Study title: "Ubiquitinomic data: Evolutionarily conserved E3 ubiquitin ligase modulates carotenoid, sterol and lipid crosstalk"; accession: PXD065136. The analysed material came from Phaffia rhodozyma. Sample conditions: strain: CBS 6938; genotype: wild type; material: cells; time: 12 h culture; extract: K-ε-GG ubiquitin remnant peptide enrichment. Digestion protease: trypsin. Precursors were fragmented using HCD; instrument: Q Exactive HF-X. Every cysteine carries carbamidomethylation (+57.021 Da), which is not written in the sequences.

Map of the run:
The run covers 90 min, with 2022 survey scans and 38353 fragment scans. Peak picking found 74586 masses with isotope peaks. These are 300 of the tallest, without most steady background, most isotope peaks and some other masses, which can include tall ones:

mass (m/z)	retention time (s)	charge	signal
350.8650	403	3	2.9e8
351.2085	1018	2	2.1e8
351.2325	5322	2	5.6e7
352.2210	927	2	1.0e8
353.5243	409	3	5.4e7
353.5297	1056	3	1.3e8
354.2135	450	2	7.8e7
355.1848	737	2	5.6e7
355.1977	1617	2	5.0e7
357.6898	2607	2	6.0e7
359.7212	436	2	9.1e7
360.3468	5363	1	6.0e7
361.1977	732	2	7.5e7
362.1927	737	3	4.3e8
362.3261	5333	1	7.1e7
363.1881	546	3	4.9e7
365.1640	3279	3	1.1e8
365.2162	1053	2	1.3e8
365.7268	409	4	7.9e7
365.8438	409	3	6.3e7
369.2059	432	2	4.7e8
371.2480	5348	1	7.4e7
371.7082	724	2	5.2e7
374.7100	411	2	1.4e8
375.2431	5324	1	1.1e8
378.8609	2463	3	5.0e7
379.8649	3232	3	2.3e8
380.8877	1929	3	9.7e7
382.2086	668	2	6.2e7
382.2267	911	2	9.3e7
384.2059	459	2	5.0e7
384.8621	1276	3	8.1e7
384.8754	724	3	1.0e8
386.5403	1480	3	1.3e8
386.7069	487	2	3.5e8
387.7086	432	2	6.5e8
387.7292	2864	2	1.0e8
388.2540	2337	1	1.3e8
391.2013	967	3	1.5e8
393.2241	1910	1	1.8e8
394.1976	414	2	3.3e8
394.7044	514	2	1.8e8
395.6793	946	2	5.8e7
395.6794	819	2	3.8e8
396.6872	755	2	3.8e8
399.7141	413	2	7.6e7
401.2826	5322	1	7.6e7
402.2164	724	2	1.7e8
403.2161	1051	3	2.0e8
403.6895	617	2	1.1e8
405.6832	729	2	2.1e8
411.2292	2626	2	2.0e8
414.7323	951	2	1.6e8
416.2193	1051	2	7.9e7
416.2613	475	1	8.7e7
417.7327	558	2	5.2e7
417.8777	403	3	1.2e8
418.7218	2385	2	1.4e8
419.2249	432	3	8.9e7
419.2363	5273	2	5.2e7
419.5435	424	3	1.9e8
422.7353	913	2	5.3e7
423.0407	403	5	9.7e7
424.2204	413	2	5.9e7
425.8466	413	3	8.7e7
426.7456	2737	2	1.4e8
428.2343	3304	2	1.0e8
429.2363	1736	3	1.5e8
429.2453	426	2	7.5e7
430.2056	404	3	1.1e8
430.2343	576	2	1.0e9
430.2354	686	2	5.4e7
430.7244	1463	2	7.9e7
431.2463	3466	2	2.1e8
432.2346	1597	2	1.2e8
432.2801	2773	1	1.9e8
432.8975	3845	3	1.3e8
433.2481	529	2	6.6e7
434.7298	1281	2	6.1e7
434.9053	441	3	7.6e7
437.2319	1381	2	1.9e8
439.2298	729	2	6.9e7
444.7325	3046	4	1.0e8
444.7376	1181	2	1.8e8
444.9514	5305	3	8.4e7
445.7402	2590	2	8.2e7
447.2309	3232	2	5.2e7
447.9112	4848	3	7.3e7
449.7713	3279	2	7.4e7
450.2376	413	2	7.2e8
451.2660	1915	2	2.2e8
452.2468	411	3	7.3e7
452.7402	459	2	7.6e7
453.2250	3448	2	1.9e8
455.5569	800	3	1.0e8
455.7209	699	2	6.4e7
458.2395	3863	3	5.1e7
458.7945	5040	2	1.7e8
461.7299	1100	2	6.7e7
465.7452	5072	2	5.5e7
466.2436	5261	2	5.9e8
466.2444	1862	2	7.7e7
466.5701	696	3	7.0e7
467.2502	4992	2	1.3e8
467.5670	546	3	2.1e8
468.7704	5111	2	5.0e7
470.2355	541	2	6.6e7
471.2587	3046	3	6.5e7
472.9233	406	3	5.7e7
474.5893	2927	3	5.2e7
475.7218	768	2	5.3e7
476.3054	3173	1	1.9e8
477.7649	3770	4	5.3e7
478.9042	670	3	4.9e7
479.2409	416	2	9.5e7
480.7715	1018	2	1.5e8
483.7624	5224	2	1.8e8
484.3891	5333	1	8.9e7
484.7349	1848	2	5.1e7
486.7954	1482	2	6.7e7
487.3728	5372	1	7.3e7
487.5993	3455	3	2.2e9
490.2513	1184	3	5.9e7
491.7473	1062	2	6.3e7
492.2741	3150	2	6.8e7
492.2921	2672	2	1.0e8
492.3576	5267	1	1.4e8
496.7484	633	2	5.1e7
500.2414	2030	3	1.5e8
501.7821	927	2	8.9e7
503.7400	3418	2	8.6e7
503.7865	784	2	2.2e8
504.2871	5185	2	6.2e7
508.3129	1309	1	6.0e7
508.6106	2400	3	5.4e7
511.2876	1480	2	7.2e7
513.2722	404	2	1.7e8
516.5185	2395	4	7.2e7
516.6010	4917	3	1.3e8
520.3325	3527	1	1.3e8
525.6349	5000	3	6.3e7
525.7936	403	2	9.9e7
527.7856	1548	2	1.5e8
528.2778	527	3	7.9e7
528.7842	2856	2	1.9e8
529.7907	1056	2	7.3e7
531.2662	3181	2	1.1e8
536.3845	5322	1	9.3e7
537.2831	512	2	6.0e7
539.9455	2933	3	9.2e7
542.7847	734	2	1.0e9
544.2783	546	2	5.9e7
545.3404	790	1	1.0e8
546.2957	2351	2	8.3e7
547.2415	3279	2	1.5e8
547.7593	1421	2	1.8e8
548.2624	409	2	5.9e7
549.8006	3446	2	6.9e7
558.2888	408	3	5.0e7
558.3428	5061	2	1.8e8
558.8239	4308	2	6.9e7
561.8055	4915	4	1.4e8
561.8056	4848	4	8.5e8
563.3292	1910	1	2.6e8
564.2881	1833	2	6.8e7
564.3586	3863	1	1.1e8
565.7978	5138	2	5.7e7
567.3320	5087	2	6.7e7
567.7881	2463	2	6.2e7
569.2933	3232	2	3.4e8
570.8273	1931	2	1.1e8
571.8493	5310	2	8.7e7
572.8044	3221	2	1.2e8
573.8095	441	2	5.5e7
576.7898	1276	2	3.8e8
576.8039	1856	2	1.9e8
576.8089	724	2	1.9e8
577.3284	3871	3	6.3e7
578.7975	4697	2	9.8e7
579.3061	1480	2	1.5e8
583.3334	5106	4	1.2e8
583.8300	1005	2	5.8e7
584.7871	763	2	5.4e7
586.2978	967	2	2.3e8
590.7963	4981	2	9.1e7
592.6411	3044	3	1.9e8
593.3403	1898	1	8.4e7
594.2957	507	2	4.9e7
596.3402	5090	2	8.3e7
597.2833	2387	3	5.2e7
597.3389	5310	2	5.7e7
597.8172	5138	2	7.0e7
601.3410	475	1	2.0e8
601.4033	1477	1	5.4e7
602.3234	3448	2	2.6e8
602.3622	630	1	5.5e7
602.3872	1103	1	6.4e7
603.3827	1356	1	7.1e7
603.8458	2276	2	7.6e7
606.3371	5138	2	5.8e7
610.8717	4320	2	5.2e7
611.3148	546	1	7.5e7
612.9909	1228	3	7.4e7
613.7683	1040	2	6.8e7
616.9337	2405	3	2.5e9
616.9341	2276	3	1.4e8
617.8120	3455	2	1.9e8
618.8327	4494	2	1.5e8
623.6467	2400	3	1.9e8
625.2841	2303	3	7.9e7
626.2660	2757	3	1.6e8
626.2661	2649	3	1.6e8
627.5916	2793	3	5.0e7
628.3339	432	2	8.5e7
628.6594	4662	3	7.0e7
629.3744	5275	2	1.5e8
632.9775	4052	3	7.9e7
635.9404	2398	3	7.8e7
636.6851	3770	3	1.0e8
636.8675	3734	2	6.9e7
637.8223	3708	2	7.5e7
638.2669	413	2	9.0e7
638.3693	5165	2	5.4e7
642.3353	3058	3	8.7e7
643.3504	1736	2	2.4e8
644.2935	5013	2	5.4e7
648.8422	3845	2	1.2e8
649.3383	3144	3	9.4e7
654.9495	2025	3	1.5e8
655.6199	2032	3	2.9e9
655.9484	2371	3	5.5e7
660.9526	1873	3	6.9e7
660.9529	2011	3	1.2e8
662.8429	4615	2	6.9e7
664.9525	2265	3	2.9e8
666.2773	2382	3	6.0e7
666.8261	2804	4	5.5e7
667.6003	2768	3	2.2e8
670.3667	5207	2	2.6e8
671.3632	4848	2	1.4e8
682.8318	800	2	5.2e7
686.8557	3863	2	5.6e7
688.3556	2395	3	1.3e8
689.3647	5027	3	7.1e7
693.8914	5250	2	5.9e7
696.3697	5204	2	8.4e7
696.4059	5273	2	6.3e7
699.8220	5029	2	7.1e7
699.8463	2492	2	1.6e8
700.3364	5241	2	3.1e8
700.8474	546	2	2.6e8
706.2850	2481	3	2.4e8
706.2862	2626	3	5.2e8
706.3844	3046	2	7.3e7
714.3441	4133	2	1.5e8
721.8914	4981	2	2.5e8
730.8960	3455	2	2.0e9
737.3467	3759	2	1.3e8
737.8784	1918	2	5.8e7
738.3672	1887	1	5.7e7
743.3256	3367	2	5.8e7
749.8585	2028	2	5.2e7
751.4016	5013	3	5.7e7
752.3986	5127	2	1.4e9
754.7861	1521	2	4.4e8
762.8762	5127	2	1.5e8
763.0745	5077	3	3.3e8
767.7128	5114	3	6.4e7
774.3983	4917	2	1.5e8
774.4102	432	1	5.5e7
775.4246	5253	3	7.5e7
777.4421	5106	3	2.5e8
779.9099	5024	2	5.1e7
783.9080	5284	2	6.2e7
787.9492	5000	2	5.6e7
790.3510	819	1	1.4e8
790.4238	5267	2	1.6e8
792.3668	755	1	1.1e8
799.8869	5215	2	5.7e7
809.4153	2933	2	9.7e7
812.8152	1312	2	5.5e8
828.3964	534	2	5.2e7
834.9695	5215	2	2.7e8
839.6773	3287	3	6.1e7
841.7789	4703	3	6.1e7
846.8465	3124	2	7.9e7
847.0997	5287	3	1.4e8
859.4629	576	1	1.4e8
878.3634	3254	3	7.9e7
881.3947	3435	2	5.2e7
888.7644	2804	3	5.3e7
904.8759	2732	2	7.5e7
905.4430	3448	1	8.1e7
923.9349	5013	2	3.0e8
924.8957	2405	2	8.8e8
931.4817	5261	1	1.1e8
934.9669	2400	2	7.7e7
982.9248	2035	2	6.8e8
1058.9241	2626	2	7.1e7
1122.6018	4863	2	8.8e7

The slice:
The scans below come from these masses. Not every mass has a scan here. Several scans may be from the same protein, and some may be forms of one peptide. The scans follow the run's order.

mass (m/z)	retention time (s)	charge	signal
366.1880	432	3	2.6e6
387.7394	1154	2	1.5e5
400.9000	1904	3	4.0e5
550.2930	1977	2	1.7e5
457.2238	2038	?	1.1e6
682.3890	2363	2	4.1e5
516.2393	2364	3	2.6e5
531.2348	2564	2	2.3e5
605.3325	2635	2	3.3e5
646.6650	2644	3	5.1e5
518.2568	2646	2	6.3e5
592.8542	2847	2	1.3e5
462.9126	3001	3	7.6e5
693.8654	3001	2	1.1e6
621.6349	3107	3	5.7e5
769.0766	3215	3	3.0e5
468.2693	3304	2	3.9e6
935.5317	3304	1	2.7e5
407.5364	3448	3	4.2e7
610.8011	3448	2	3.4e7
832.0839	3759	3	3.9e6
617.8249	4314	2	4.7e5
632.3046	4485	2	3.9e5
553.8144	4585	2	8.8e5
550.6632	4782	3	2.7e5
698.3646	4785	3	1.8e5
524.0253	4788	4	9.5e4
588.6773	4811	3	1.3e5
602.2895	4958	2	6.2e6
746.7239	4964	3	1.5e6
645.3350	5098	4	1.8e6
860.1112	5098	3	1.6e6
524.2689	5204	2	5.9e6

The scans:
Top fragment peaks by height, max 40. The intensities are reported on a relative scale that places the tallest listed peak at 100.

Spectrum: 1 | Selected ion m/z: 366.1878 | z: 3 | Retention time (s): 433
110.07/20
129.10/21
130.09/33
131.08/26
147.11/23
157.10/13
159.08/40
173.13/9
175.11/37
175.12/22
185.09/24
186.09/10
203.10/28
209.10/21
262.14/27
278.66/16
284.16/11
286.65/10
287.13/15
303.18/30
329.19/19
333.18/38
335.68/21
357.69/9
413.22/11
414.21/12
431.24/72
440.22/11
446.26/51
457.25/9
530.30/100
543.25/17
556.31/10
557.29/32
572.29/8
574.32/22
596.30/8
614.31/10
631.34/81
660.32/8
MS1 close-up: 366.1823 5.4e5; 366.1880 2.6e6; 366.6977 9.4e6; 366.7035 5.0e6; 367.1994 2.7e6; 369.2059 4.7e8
Match: NNVTNPGPQR, uncertain, 60%; else M[Oxidation]AREFLGEK, outside chance, 10%
More than one sequence is compatible with the scan.
What each peak is for the first candidate:
- y(1), 175.12
- y(2), 303.18
- y(4)-NH3, 440.22
- y(4), 457.25
- b(5), 543.25

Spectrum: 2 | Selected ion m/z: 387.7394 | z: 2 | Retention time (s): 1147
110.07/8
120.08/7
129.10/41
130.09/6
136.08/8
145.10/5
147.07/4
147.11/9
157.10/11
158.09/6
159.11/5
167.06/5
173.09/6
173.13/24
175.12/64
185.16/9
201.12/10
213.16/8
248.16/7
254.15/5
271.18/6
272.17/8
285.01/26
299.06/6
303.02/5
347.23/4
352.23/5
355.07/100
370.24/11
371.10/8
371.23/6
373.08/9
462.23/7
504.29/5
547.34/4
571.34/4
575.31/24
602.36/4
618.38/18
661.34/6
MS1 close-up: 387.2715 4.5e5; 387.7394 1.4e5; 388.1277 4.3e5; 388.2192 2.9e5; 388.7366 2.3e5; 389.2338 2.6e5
Match: GVATVVTK, secure, 99%
What each peak is:
- a(2), 129.10
- y(1)-NH3, 130.09
- y(1), 147.11
- b(2), 157.10
- y(2), 248.16
- y(3), 347.23
- y(5), 547.34
- y(6), 618.38

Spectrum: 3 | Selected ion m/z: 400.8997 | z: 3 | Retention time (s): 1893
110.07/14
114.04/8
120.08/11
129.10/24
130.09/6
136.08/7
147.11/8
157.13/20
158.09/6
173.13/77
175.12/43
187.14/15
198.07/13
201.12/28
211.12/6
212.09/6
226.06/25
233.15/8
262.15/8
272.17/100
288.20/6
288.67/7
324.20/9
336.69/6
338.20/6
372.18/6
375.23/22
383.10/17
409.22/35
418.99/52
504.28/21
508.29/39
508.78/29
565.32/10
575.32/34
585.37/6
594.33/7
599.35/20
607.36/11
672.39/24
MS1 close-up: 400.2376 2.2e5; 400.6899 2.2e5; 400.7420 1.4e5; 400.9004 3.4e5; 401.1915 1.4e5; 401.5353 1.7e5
Match: HKGVATVVFSR, secure, 99%
What each peak is:
- immonium H, 110.07
- immonium F, 120.08
- y(1)-NH3, 158.09
- y(1), 175.12
- y(2), 262.15
- b(6)-H2O++, 288.67
- b(7)-H2O++, 338.20
- y(3), 409.22
- y(4), 508.29
- b(6), 594.33
- y(5), 607.36

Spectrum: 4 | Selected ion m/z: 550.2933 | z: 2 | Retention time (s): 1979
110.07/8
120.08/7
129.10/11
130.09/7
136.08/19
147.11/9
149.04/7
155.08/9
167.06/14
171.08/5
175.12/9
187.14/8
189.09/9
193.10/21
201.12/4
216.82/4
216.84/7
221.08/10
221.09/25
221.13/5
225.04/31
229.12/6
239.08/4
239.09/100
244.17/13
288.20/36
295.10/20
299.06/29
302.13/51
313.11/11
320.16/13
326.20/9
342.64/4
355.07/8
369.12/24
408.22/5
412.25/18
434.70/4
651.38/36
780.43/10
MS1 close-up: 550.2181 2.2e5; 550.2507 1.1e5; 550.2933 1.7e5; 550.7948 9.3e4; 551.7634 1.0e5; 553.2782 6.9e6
Match: GYVEPAAPAPK, secure, 99%
What each peak is:
- y(1)-H2O, 129.10
- y(1)-NH3, 130.09
- immonium Y, 136.08
- y(1), 147.11
- a(2), 193.10
- b(2), 221.09
- y(2), 244.17
- b(3), 320.16
- y(7)++, 326.20
- int(PAAPA), 408.22
- y(4), 412.25
- y(7), 651.38
- y(8), 780.43

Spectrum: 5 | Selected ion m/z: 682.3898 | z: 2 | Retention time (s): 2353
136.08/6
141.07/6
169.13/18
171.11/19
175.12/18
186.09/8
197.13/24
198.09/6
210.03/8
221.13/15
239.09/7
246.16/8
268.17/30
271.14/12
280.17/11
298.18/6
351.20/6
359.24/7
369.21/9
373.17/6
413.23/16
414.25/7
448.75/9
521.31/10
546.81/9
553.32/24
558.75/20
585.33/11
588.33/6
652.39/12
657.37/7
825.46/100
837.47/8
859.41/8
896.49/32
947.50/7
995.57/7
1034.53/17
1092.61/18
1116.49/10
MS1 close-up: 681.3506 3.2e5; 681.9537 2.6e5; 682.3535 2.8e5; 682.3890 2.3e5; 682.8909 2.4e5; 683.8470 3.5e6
Match: VATPVAPAATAPAAR, secure, 99%
What each peak is:
- int(PV-CO), 169.13
- b(2), 171.11
- y(1), 175.12
- int(PV), 197.13
- y(2), 246.16
- int(PVA), 268.17
- int(TPV-H2O), 280.17
- int(TPV), 298.18
- b(4)-H2O, 351.20
- b(4), 369.21
- y(9)++, 413.23
- y(4), 414.25
- y(10)++, 448.75
- b(6)-H2O, 521.31
- y(12)++, 546.81
- y(13)-H2O++, 588.33
- y(7), 657.37
- y(9), 825.46
- y(10), 896.49
- y(11), 995.57
- y(12), 1092.61

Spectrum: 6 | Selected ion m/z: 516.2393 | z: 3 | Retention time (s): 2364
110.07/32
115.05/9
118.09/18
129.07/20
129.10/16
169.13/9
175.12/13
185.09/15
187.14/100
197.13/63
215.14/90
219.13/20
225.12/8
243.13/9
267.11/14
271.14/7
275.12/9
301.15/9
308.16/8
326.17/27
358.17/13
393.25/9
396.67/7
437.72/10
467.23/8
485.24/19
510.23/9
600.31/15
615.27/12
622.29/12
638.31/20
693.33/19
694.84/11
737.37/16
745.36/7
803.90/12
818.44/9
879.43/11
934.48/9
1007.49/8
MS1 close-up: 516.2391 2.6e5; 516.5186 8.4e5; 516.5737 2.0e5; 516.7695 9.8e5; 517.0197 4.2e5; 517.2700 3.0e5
Match: QTAQDEHVNYWR, probable, 90%
What each peak is:
- immonium H, 110.07
- y(1), 175.12
- b(3), 301.15
- b(7)-H2O++, 396.67
- y(6)++, 437.72
- p-H2O+++, 510.23
- y(9)-NH3++, 615.27
- y(4), 638.31
- y(5), 737.37

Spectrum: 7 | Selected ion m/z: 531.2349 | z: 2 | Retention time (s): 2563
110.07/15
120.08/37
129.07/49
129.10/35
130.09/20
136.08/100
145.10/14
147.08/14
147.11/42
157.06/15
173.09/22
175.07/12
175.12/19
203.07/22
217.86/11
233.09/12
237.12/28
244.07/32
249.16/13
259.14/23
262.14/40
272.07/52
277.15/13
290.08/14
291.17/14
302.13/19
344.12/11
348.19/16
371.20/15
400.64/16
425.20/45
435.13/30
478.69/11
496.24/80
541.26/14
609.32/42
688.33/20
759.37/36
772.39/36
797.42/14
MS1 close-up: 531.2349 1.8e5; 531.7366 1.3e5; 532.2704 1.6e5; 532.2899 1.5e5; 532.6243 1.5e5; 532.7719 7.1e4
Match: ECYLAYDK, secure, 99%
What each peak is:
- y(1)-H2O, 129.10
- y(1)-NH3, 130.09
- immonium Y, 136.08
- y(1), 147.11
- int(YL-CO), 249.16
- y(2), 262.14
- b(2)-H2O, 272.07
- int(YL), 277.15
- b(2), 290.08
- int(YLA), 348.19
- y(3), 425.20
- b(3)-H2O, 435.13
- y(4), 496.24
- y(5), 609.32
- y(6), 772.39

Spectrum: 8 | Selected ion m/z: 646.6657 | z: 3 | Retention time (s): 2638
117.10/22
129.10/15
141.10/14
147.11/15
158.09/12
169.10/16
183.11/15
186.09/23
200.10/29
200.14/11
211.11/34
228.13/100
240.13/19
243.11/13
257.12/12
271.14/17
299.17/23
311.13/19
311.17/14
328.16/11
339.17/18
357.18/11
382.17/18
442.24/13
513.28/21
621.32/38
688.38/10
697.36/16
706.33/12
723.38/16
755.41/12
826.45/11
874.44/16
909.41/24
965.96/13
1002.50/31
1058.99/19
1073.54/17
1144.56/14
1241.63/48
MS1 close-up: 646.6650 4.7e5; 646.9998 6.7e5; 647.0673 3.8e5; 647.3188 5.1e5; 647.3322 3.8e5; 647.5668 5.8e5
Match: VQAQGAAAPAAGADASFHAVK, probable, 90%
What each peak is:
- y(1)-H2O, 129.10
- int(AP-CO), 141.10
- y(1), 147.11
- int(QG-CO), 158.09
- int(AP), 169.10
- int(QG), 186.09
- int(QA), 200.10
- a(2), 200.14
- b(2)-NH3, 211.11
- b(2), 228.13
- int(AAP), 240.13
- int(AQG), 257.12
- int(GAAA), 271.14
- b(3), 299.17
- int(AAAP), 311.17
- int(QAQ), 328.16
- y(13)++, 621.32
- y(6), 688.38
- b(8), 697.36
- y(8), 874.44
- y(10), 1002.50
- y(11), 1073.54
- y(13), 1241.63

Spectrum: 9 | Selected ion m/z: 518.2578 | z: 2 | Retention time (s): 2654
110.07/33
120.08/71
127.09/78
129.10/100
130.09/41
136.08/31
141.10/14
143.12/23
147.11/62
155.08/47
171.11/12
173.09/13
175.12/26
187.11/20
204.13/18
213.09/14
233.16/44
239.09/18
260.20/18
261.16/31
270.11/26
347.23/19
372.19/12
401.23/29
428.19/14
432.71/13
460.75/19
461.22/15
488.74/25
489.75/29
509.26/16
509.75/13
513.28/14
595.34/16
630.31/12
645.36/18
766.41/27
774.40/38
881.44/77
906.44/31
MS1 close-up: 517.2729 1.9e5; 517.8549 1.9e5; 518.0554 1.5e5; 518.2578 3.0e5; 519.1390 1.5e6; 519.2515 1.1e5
Match: GPDGNTFSLK, secure, 99%
What each peak is:
- immonium F, 120.08
- a(2), 127.09
- y(1)-H2O, 129.10
- y(1)-NH3, 130.09
- y(1), 147.11
- b(2), 155.08
- int(PD), 213.09
- y(2), 260.20
- b(3), 270.11
- y(3), 347.23
- y(8)-NH3++, 432.71
- y(9)++, 489.75
- p-NH3++, 509.75
- y(5), 595.34
- y(7), 766.41
- y(8), 881.44

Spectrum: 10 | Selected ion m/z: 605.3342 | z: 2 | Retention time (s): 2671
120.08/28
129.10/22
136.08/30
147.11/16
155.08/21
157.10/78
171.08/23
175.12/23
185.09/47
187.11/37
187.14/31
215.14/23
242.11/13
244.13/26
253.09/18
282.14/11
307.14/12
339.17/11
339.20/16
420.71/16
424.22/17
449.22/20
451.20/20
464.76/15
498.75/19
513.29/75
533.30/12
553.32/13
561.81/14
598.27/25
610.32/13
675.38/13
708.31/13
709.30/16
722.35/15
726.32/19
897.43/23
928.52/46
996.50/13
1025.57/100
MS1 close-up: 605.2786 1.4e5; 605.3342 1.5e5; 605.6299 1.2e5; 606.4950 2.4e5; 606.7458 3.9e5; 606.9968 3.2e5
Match: SPPPANLALSSR, favoured, 80%
What each peak is:
- a(2), 157.10
- y(1), 175.12
- b(2), 185.09
- b(3), 282.14
- y(9)++, 464.76
- y(10)++, 513.29
- y(5), 533.30
- y(11)++, 561.81
- y(9), 928.52
- y(10), 1025.57

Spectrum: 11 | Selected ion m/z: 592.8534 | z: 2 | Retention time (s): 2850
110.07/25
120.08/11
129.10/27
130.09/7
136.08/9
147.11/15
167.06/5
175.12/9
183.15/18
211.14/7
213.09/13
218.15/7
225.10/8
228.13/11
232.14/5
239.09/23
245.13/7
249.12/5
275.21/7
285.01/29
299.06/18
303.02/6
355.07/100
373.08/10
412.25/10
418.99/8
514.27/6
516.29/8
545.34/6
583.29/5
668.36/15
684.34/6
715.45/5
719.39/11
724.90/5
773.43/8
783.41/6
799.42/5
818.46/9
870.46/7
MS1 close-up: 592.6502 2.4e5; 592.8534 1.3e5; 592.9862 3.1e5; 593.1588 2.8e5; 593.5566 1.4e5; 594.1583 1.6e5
Match: LNLEAVGVK[GG]K, probable, 90%
What each peak is:
- y(1)-H2O, 129.10
- y(1)-NH3, 130.09
- y(1), 147.11
- b(2), 228.13
- y(4), 545.34
- y(6), 715.45

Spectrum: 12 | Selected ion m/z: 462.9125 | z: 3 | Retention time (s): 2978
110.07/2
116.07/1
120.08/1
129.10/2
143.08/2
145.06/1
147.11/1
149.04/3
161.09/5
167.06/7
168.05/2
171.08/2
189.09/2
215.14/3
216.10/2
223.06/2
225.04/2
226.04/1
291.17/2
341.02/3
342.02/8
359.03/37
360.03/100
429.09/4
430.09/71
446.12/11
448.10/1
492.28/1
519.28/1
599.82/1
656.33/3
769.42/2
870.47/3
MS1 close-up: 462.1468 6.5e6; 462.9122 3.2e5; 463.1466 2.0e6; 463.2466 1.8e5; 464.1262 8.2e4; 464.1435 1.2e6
Match: TSSGALTLHLDSGK, probable, 90%
What each peak is:
- immonium H, 110.07
- y(1)-H2O, 129.10
- y(1), 147.11
- a(2), 161.09
- b(2)-H2O, 171.08
- b(2), 189.09
- y(3), 291.17
- y(9)++, 492.28
- y(5), 519.28
- y(12)++, 599.82
- y(6), 656.33
- y(7), 769.42
- y(8), 870.47

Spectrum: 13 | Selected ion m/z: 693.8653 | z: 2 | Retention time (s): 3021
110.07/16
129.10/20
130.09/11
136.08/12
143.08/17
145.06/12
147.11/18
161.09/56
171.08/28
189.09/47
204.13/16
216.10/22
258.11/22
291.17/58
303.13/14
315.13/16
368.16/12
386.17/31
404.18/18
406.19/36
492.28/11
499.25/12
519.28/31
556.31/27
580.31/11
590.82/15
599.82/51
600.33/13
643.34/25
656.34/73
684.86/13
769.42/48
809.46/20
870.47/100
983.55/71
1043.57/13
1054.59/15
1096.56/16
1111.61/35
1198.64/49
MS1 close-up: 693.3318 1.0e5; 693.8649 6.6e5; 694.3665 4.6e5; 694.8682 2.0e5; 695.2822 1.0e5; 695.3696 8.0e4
Same neutral mass as scan 12, in a different charge state. The peaks in common include scan 12's y(1), y(3), y(5), y(6), y(7), y(8), y(9)++ and y(12)++.
Match: TSSGALTLHLDSGK, secure, 99%
What each peak is:
- immonium H, 110.07
- y(1)-H2O, 129.10
- y(1)-NH3, 130.09
- int(SG), 145.06
- y(1), 147.11
- a(2), 161.09
- b(2)-H2O, 171.08
- b(2), 189.09
- y(2), 204.13
- int(SGA), 216.10
- b(3)-H2O, 258.11
- y(3), 291.17
- int(SSGA), 303.13
- b(4)-H2O, 315.13
- b(5)-H2O, 386.17
- b(5), 404.18
- y(4), 406.19
- y(9)++, 492.28
- b(6)-H2O, 499.25
- y(5), 519.28
- y(11)++, 556.31
- y(12)-H2O++, 590.82
- y(12)++, 599.82
- y(13)++, 643.34
- y(6), 656.34
- p-H2O++, 684.86
- y(7), 769.42
- y(8), 870.47
- y(9), 983.55
- y(10), 1054.59
- b(11), 1096.56
- y(11), 1111.61
- y(12), 1198.64

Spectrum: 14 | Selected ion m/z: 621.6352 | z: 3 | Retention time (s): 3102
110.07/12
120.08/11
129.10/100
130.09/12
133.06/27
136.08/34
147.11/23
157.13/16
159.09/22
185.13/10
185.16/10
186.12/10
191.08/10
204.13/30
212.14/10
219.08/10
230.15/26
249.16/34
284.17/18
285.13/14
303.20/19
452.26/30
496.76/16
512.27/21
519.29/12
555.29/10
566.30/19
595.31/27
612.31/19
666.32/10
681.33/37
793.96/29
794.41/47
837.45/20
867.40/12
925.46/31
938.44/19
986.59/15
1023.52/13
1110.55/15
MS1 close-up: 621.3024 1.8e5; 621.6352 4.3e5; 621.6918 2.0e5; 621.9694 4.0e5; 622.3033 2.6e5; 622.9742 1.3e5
Match: TKFTGMSNAMLDNPAHK, secure, 99%
What each peak is:
- immonium H, 110.07
- immonium F, 120.08
- y(1)-H2O, 129.10
- y(1)-NH3, 130.09
- y(1), 147.11
- b(2)-H2O, 212.14
- b(2), 230.15
- y(2), 284.17
- y(4), 452.26
- y(5), 566.30
- b(6), 666.32
- y(6), 681.33
- b(8), 867.40
- y(8), 925.46
- b(9), 938.44

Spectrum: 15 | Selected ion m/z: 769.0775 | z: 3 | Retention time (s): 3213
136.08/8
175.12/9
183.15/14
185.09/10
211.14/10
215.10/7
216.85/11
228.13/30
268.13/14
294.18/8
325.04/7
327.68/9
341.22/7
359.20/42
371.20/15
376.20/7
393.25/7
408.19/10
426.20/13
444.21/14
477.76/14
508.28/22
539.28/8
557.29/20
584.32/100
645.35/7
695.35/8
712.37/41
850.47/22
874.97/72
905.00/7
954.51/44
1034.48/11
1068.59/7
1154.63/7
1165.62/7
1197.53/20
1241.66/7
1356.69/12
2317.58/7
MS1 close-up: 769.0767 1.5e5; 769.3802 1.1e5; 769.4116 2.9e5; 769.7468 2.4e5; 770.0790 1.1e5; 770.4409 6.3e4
Match: IPSTSAPPVVDSSIK[GG]QPQPSR, secure, 99%
What each peak is:
- y(1), 175.12
- a(2), 183.15
- int(PS), 185.09
- b(2), 211.14
- int(VD), 215.10
- int(PPV), 294.18
- y(3), 359.20
- int(K[GG]Q), 371.20
- int(PPVV), 393.25
- int(PSTSA), 444.21
- y(7)++, 477.76
- int(PPVVD), 508.28
- b(6)-H2O, 539.28
- b(6), 557.29
- y(5), 584.32
- y(6)-NH3, 695.35
- y(6), 712.37
- b(9), 850.47
- y(15)++, 874.97
- y(7), 954.51
- y(9), 1154.63
- y(10), 1241.66
- y(11), 1356.69

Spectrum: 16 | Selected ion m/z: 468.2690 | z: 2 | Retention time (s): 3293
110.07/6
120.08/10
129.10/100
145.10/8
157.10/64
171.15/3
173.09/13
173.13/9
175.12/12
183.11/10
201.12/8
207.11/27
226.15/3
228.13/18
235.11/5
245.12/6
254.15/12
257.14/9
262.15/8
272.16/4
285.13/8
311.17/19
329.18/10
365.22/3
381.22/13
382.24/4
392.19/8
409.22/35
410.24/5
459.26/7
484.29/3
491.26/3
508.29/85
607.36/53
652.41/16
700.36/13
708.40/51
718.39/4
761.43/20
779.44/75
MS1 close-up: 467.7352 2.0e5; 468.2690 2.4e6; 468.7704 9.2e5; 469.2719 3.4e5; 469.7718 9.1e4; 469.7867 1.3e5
Against scan 3, this peptide measures about 265.15 Da lighter. Shared peaks include that scan's y(1), y(2), y(3), y(4) and y(5). Shifted by that mass: that scan's b(6) to 329.18 (b(4) here).
Match: GVATVVFSR, secure, 99%
What each peak is:
- immonium F, 120.08
- a(2), 129.10
- int(AT-CO), 145.10
- b(2), 157.10
- int(AT), 173.09
- int(TV-CO), 173.13
- y(1), 175.12
- int(TV-H2O), 183.11
- int(TV), 201.12
- int(FS-CO), 207.11
- b(3), 228.13
- int(FS), 235.11
- y(2)-NH3, 245.12
- int(VAT-H2O), 254.15
- y(2), 262.15
- int(VAT), 272.16
- b(4)-H2O, 311.17
- b(4), 329.18
- y(7)-H2O++, 381.22
- y(3)-NH3, 392.19
- y(3), 409.22
- b(5)-H2O, 410.24
- p-H2O++, 459.26
- y(4)-NH3, 491.26
- y(4), 508.29
- y(5), 607.36
- y(6), 708.40
- y(7), 779.44

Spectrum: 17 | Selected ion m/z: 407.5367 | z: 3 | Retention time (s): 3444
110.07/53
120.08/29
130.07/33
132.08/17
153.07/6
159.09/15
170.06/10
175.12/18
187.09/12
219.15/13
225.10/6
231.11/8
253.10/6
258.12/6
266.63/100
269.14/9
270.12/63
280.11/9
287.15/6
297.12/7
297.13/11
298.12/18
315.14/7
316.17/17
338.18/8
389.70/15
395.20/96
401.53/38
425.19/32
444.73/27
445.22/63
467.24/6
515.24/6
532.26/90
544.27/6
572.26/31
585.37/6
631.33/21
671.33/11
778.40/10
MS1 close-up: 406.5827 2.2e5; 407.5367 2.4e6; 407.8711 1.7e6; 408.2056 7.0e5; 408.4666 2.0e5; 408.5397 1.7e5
Match: QWQFVHGYR, secure, 99%
What each peak is:
- immonium H, 110.07
- immonium F, 120.08
- immonium W, 159.09
- y(1), 175.12
- y(4)-NH3++, 258.12
- y(4)++, 266.63
- a(2), 287.15
- b(2)-H2O, 297.13
- b(2)-NH3, 298.12
- b(2), 315.14
- y(5)++, 316.17
- y(2), 338.18
- y(6)++, 389.70
- y(3), 395.20
- p-H2O+++, 401.53
- b(3)-H2O, 425.19
- y(7)-NH3++, 445.22
- y(4)-NH3, 515.24
- y(4), 532.26
- b(4)-H2O, 572.26
- y(5), 631.33
- b(5)-H2O, 671.33
- y(6), 778.40

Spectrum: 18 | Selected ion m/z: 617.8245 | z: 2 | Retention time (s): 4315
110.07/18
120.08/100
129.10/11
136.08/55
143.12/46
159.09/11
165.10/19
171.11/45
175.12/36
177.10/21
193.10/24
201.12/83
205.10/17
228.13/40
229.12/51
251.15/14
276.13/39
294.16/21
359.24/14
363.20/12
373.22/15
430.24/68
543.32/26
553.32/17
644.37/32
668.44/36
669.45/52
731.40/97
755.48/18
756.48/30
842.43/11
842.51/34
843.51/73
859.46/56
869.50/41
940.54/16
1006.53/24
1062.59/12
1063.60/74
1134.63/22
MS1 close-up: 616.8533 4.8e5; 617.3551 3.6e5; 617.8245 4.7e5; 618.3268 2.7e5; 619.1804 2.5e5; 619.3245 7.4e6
Match: DLFQSTIGPTR, secure, 99%
What each peak is:
- immonium F, 120.08
- y(1), 175.12
- a(2), 201.12
- b(2), 229.12
- int(FQ), 276.13
- y(3), 373.22
- y(4), 430.24
- y(5), 543.32
- y(6), 644.37
- y(7), 731.40
- y(8)-NH3, 842.43
- y(8), 859.46
- y(9), 1006.53
Apparently also in the isolation window: VAGYSSPIVALR (2+, m/z 616.85): b(2) 171.11, b(3) 228.13, y(3) 359.24, y(6) 668.44, y(7) 755.48, y(8) 842.51, y(10) 1062.59

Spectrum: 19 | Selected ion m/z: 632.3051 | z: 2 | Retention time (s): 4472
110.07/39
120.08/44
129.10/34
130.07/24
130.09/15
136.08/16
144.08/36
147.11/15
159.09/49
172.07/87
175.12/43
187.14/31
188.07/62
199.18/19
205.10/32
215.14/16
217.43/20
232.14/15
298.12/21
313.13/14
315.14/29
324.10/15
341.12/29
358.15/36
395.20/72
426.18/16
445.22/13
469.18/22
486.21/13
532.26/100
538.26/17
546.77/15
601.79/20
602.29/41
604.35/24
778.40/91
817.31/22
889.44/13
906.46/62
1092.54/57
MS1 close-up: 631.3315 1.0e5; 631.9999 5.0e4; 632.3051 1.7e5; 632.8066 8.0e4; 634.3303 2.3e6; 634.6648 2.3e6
Compared with scan 17, the neutral mass is about 43.01 Da heavier. Shared peaks include scan 17's y(1), y(3), y(4) and y(6). Moved by the same mass: scan 17's b(2) to 358.15.
Match: [Carbamyl]-QWQFVHGYR, probable, 90%
What each peak is:
- immonium H, 110.07
- immonium F, 120.08
- immonium Y, 136.08
- a(1), 144.08
- immonium W, 159.09
- b(1), 172.07
- y(1), 175.12
- int(WQ), 315.14
- b(2)-NH3, 341.12
- b(2), 358.15
- y(3), 395.20
- y(7)-NH3++, 445.22
- b(3)-NH3, 469.18
- b(3), 486.21
- y(4), 532.26
- y(8)-NH3++, 538.26
- y(8)++, 546.77
- y(6), 778.40
- y(7)-NH3, 889.44
- y(7), 906.46
- y(8), 1092.54

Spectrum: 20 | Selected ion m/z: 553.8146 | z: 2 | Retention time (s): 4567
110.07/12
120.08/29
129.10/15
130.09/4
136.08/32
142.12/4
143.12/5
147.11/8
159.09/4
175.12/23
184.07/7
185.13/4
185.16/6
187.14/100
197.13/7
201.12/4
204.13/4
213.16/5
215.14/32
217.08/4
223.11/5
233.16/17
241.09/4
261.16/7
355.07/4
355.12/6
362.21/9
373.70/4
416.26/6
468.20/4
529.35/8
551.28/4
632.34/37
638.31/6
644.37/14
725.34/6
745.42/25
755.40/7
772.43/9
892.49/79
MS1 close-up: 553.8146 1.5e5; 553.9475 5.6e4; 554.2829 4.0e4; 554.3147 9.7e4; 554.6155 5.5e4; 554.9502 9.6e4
Match: TIFLSQIER, secure, 99%
What each peak is:
- immonium F, 120.08
- y(1), 175.12
- a(2), 187.14
- b(2)-H2O, 197.13
- int(LS), 201.12
- b(2), 215.14
- int(IF-CO), 233.16
- int(IF), 261.16
- b(3), 362.21
- y(5), 632.34
- y(6), 745.42
- y(7), 892.49

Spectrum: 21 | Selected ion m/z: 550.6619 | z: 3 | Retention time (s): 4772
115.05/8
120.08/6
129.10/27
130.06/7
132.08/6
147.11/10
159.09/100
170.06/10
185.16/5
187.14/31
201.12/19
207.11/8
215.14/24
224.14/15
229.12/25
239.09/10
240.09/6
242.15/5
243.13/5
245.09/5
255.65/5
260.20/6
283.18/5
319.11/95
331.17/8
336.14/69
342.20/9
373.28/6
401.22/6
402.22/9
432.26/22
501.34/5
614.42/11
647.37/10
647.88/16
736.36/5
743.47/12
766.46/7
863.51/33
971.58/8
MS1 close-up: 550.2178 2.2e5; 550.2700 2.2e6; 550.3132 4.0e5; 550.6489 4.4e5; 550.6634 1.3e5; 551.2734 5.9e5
Match: VELVFAKPPAAPLAAR, favoured, 70%
What each peak is:
- immonium F, 120.08
- a(2), 201.12
- b(2), 229.12
- y(5)-NH3++, 255.65
- b(3), 342.20
- y(9)++, 432.26
- y(8), 766.46
- y(9), 863.51

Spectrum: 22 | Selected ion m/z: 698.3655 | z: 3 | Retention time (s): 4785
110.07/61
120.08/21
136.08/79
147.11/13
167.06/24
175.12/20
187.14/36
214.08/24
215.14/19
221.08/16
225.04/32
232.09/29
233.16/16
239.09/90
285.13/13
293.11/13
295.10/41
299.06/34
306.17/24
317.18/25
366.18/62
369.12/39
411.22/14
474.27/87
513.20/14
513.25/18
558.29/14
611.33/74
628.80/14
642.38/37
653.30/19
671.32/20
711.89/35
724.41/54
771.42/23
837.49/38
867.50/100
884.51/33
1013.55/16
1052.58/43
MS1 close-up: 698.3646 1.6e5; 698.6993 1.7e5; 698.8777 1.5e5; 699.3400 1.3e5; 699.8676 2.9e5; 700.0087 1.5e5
Match: DLHFSAPSSSNLLIHPTTR, probable, 90%
What each peak is:
- immonium H, 110.07
- immonium F, 120.08
- y(1), 175.12
- y(5)++, 306.17
- b(3), 366.18
- y(4), 474.27
- b(4), 513.25
- y(5), 611.33
- b(12)++, 628.80
- b(6)-H2O, 653.30
- b(6), 671.32
- y(13)++, 711.89
- y(6), 724.41
- y(7), 837.49
Apparently also in the isolation window: YGYEIEPVDLAK (2+, m/z 698.85): y(1) 147.11, b(4) 513.20, y(6) 642.38, y(7) 771.42, y(8) 884.51, y(9) 1013.55

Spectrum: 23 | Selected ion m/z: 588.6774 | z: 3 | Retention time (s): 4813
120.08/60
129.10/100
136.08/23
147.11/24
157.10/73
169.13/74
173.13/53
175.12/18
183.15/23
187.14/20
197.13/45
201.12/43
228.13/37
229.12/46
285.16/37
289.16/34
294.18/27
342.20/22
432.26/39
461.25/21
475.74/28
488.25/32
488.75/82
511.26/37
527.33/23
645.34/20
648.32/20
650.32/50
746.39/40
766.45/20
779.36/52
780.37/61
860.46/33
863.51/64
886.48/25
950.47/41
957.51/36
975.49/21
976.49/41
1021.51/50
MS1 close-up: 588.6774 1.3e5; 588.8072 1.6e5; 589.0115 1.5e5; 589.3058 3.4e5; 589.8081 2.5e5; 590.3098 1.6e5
Match: VELVFAK[GG]PPAAPLAAR, probable, 90%
What each peak is:
- immonium F, 120.08
- y(1), 175.12
- a(2), 201.12
- b(2), 229.12
- b(3), 342.20
- y(9)++, 432.26
- int(FAK[GG]), 461.25
- y(5), 527.33
- y(8), 766.45
- y(9), 863.51

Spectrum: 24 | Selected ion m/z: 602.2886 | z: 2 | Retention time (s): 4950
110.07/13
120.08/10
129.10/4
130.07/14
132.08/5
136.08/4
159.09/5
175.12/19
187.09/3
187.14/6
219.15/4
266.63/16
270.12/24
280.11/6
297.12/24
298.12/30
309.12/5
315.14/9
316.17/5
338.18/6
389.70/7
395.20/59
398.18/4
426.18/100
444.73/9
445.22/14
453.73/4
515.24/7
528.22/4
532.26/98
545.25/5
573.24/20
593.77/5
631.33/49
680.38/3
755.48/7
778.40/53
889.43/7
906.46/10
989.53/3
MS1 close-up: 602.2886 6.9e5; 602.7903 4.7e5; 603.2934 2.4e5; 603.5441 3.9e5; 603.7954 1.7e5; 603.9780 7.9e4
Relative to scan 17, the neutral mass is about 17.03 Da lighter. Recurring here: scan 17's y(2), y(3), y(4), y(4)++, y(5), y(5)++, y(6) and y(6)++. Shifted by that mass: scan 17's b(2) to 298.12.
Match: [Gln->pyro-Glu]-QWQFVHGYR, secure, 99%
What each peak is:
- immonium H, 110.07
- immonium F, 120.08
- immonium Y, 136.08
- immonium W, 159.09
- y(1), 175.12
- y(4)++, 266.63
- a(2), 270.12
- b(2)-H2O, 280.11
- b(2), 298.12
- int(WQ), 315.14
- y(5)++, 316.17
- y(2), 338.18
- y(6)++, 389.70
- y(3), 395.20
- a(3), 398.18
- b(3), 426.18
- y(7)-NH3++, 445.22
- y(7)++, 453.73
- b(8)++, 515.24
- y(4), 532.26
- a(4), 545.25
- b(4), 573.24
- p-NH3++, 593.77
- y(5), 631.33
- y(6), 778.40
- y(7)-NH3, 889.43
- y(7), 906.46

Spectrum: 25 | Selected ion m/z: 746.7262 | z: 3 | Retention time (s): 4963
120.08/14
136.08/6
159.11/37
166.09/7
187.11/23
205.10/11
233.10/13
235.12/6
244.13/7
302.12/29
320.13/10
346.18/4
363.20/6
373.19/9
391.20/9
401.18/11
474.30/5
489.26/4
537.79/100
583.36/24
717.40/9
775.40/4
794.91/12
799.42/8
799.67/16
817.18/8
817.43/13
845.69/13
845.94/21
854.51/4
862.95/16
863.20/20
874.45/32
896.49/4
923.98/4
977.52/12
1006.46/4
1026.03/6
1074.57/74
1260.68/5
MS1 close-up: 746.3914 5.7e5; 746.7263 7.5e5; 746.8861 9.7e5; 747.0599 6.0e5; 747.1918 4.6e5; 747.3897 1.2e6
Match: SVGFVPTMGSLHQGHLDLVSR at M+1, probable, 90%
What each peak is:
- immonium F, 120.08
- a(2), 159.11
- b(2), 187.11
- b(3), 244.13
- a(4), 363.20
- b(4)-H2O, 373.19
- b(4), 391.20
- y(4), 474.30
- y(14)++, 775.40
- y(16)++, 874.45
- y(8), 896.49
- y(17)++, 923.98
- y(19)++, 1026.03

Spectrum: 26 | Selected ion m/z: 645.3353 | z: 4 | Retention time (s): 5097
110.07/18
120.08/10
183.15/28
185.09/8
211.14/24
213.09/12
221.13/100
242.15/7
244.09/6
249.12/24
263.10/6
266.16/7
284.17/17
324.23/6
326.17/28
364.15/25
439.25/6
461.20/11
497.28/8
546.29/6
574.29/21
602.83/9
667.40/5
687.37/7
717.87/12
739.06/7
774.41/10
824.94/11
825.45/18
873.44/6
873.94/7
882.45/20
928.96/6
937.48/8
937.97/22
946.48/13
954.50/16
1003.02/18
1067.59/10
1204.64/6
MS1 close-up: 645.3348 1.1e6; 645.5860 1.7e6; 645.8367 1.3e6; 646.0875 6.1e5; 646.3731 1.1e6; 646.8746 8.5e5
Match: TFDPIIQDTLTEHIEGTGINVHK, secure, 99%
What each peak is:
- immonium H, 110.07
- immonium F, 120.08
- int(PI-CO), 183.15
- int(DP-CO), 185.09
- int(PI), 211.14
- int(DP), 213.09
- a(2), 221.13
- int(IQ), 242.15
- int(QD), 244.09
- b(2), 249.12
- int(FD), 263.10
- y(2)-H2O, 266.16
- y(2), 284.17
- int(PII), 324.23
- int(DPI), 326.17
- b(3), 364.15
- int(DPII), 439.25
- b(4), 461.20
- y(4), 497.28
- a(5), 546.29
- b(5), 574.29
- y(11)++, 602.83
- b(6), 687.37
- y(13)++, 717.87
- y(20)+++, 739.06
- y(14)++, 774.41
- y(15)++, 824.94
- y(16)-H2O++, 873.44
- y(16)-NH3++, 873.94
- y(16)++, 882.45
- y(9)-NH3, 937.48
- y(17)-NH3++, 937.97
- y(17)++, 946.48
- y(9), 954.50
- y(18)++, 1003.02
- y(10), 1067.59
- y(11), 1204.64

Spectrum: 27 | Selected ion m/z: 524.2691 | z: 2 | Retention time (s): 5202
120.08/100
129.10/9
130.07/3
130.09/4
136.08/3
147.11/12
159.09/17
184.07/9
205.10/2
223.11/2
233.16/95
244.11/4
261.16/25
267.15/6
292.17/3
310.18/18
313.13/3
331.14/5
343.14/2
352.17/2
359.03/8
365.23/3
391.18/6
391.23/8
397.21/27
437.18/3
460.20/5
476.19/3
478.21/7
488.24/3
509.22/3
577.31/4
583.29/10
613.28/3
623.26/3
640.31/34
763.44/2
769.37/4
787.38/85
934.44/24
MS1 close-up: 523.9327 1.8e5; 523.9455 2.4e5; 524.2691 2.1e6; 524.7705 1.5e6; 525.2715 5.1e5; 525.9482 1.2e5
Match: LFFGWSYK, secure, 99%
What each peak is:
- immonium F, 120.08
- y(1)-H2O, 129.10
- y(1)-NH3, 130.09
- immonium Y, 136.08
- y(1), 147.11
- immonium W, 159.09
- int(FG), 205.10
- a(2), 233.16
- int(GW), 244.11
- b(2), 261.16
- y(2)-H2O, 292.17
- y(2), 310.18
- int(GWS-H2O), 313.13
- int(GWS), 331.14
- int(FFG), 352.17
- int(FGW), 391.18
- y(3), 397.21
- int(WSY), 437.18
- int(FGWS), 478.21
- y(4), 583.29
- y(5), 640.31
- y(6)-H2O, 769.37
- y(6), 787.38
- y(7), 934.44

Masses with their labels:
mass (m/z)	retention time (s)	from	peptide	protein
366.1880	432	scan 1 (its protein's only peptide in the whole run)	NNVTNPGPQR (uncertain)	Uncharacterized protein (A0A0F7SGT4), if the peptide is right (rests on one peptide)
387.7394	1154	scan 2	GVATVVTK	Pantoate--beta-alanine ligase (A0A0F7SSL7)
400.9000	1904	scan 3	HKGVATVVFSR	RRM motif-containing protein (A0A0F7SUJ4)
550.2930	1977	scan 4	GYVEPAAPAPK	Glutathione reductase (A0A0F7SQZ4)
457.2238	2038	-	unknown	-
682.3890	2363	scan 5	VATPVAPAATAPAAR	RRM motif-containing protein (A0A0F7SUJ4)
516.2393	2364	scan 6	QTAQDEHVNYWR	Uncharacterized protein (A0A0F7SKI4)
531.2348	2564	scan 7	ECYLAYDK	RRM motif-containing protein (A0A0F7SUJ4)
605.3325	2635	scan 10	SPPPANLALSSR (uncertain)	Pantoate--beta-alanine ligase (A0A0F7SSL7), if the peptide is right
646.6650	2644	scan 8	VQAQGAAAPAAGADASFHAVK	RRM motif-containing protein (A0A0F7SUJ4)
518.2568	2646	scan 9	GPDGNTFSLK	Glutathione reductase (A0A0F7SQZ4)
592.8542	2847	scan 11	LNLEAVGVK[GG]K	Glutathione reductase (A0A0F7SQZ4)
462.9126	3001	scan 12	TSSGALTLHLDSGK	Glutathione reductase (A0A0F7SQZ4)
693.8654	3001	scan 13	TSSGALTLHLDSGK	Glutathione reductase (A0A0F7SQZ4)
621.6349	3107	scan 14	TKFTGMSNAMLDNPAHK	Glutathione reductase (A0A0F7SQZ4)
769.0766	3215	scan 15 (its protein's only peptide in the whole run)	IPSTSAPPVVDSSIK[GG]QPQPSR	Vacuolar protein-sorting-associated protein 36 (A0A0F7SL46) (rests on one peptide)
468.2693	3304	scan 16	GVATVVFSR	RRM motif-containing protein (A0A0F7SUJ4)
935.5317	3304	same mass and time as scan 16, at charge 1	GVATVVFSR	RRM motif-containing protein (A0A0F7SUJ4)
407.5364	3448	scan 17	QWQFVHGYR	Uncharacterized protein (A0A0F7SKI4)
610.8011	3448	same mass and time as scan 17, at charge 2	QWQFVHGYR	Uncharacterized protein (A0A0F7SKI4)
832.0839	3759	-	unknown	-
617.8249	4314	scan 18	DLFQSTIGPTR	RRM motif-containing protein (A0A0F7SUJ4)
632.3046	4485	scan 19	[Carbamyl]-QWQFVHGYR	Uncharacterized protein (A0A0F7SKI4)
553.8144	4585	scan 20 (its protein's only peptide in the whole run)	TIFLSQIER	Uncharacterized protein (A0A0F7SR33) (rests on one peptide)
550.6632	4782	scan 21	VELVFAKPPAAPLAAR (uncertain)	RRM motif-containing protein (A0A0F7SUJ4), if the peptide is right
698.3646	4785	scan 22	DLHFSAPSSSNLLIHPTTR	Pantoate--beta-alanine ligase (A0A0F7SSL7)
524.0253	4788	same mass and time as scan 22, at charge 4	DLHFSAPSSSNLLIHPTTR	Pantoate--beta-alanine ligase (A0A0F7SSL7)
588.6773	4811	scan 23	VELVFAK[GG]PPAAPLAAR	RRM motif-containing protein (A0A0F7SUJ4)
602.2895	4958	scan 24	[Gln->pyro-Glu]-QWQFVHGYR	Uncharacterized protein (A0A0F7SKI4)
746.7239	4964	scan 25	SVGFVPTMGSLHQGHLDLVSR at M+1	Pantoate--beta-alanine ligase (A0A0F7SSL7)
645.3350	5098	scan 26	TFDPIIQDTLTEHIEGTGINVHK	Glutathione reductase (A0A0F7SQZ4)
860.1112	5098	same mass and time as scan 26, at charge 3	TFDPIIQDTLTEHIEGTGINVHK	Glutathione reductase (A0A0F7SQZ4)
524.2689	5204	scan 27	LFFGWSYK	Glutathione reductase (A0A0F7SQZ4)

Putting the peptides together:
- Scans 2, 22 and 25: 3 peptides of Pantoate--beta-alanine ligase (A0A0F7SSL7, Phaffia rhodozyma). These scans cover residues 41-61, 178-185 and 214-232 of its 364 residues. Scan 10 may belong here too.
- Scans 3, 5, 7, 8, 16, 18 and 23: 7 peptides of RRM motif-containing protein (A0A0F7SUJ4, Phaffia rhodozyma). These scans cover residues 69-89, 106-124, 128-138 and 162-192 of its 246 residues. Scan 21 may belong here too.
- Scans 4, 9, 11, 12, 13, 14, 26 and 27: 7 peptides of Glutathione reductase (A0A0F7SQZ4, Phaffia rhodozyma). These scans cover residues 221-231, 333-340, 625-634, 708-730, 740-753, 773-782 and 878-894 of its 958 residues.
- Scans 6, 17, 19 and 24: 2 peptides of Uncharacterized protein (A0A0F7SKI4, Phaffia rhodozyma). These scans cover residues 13-24 and 75-83 of its 90 residues.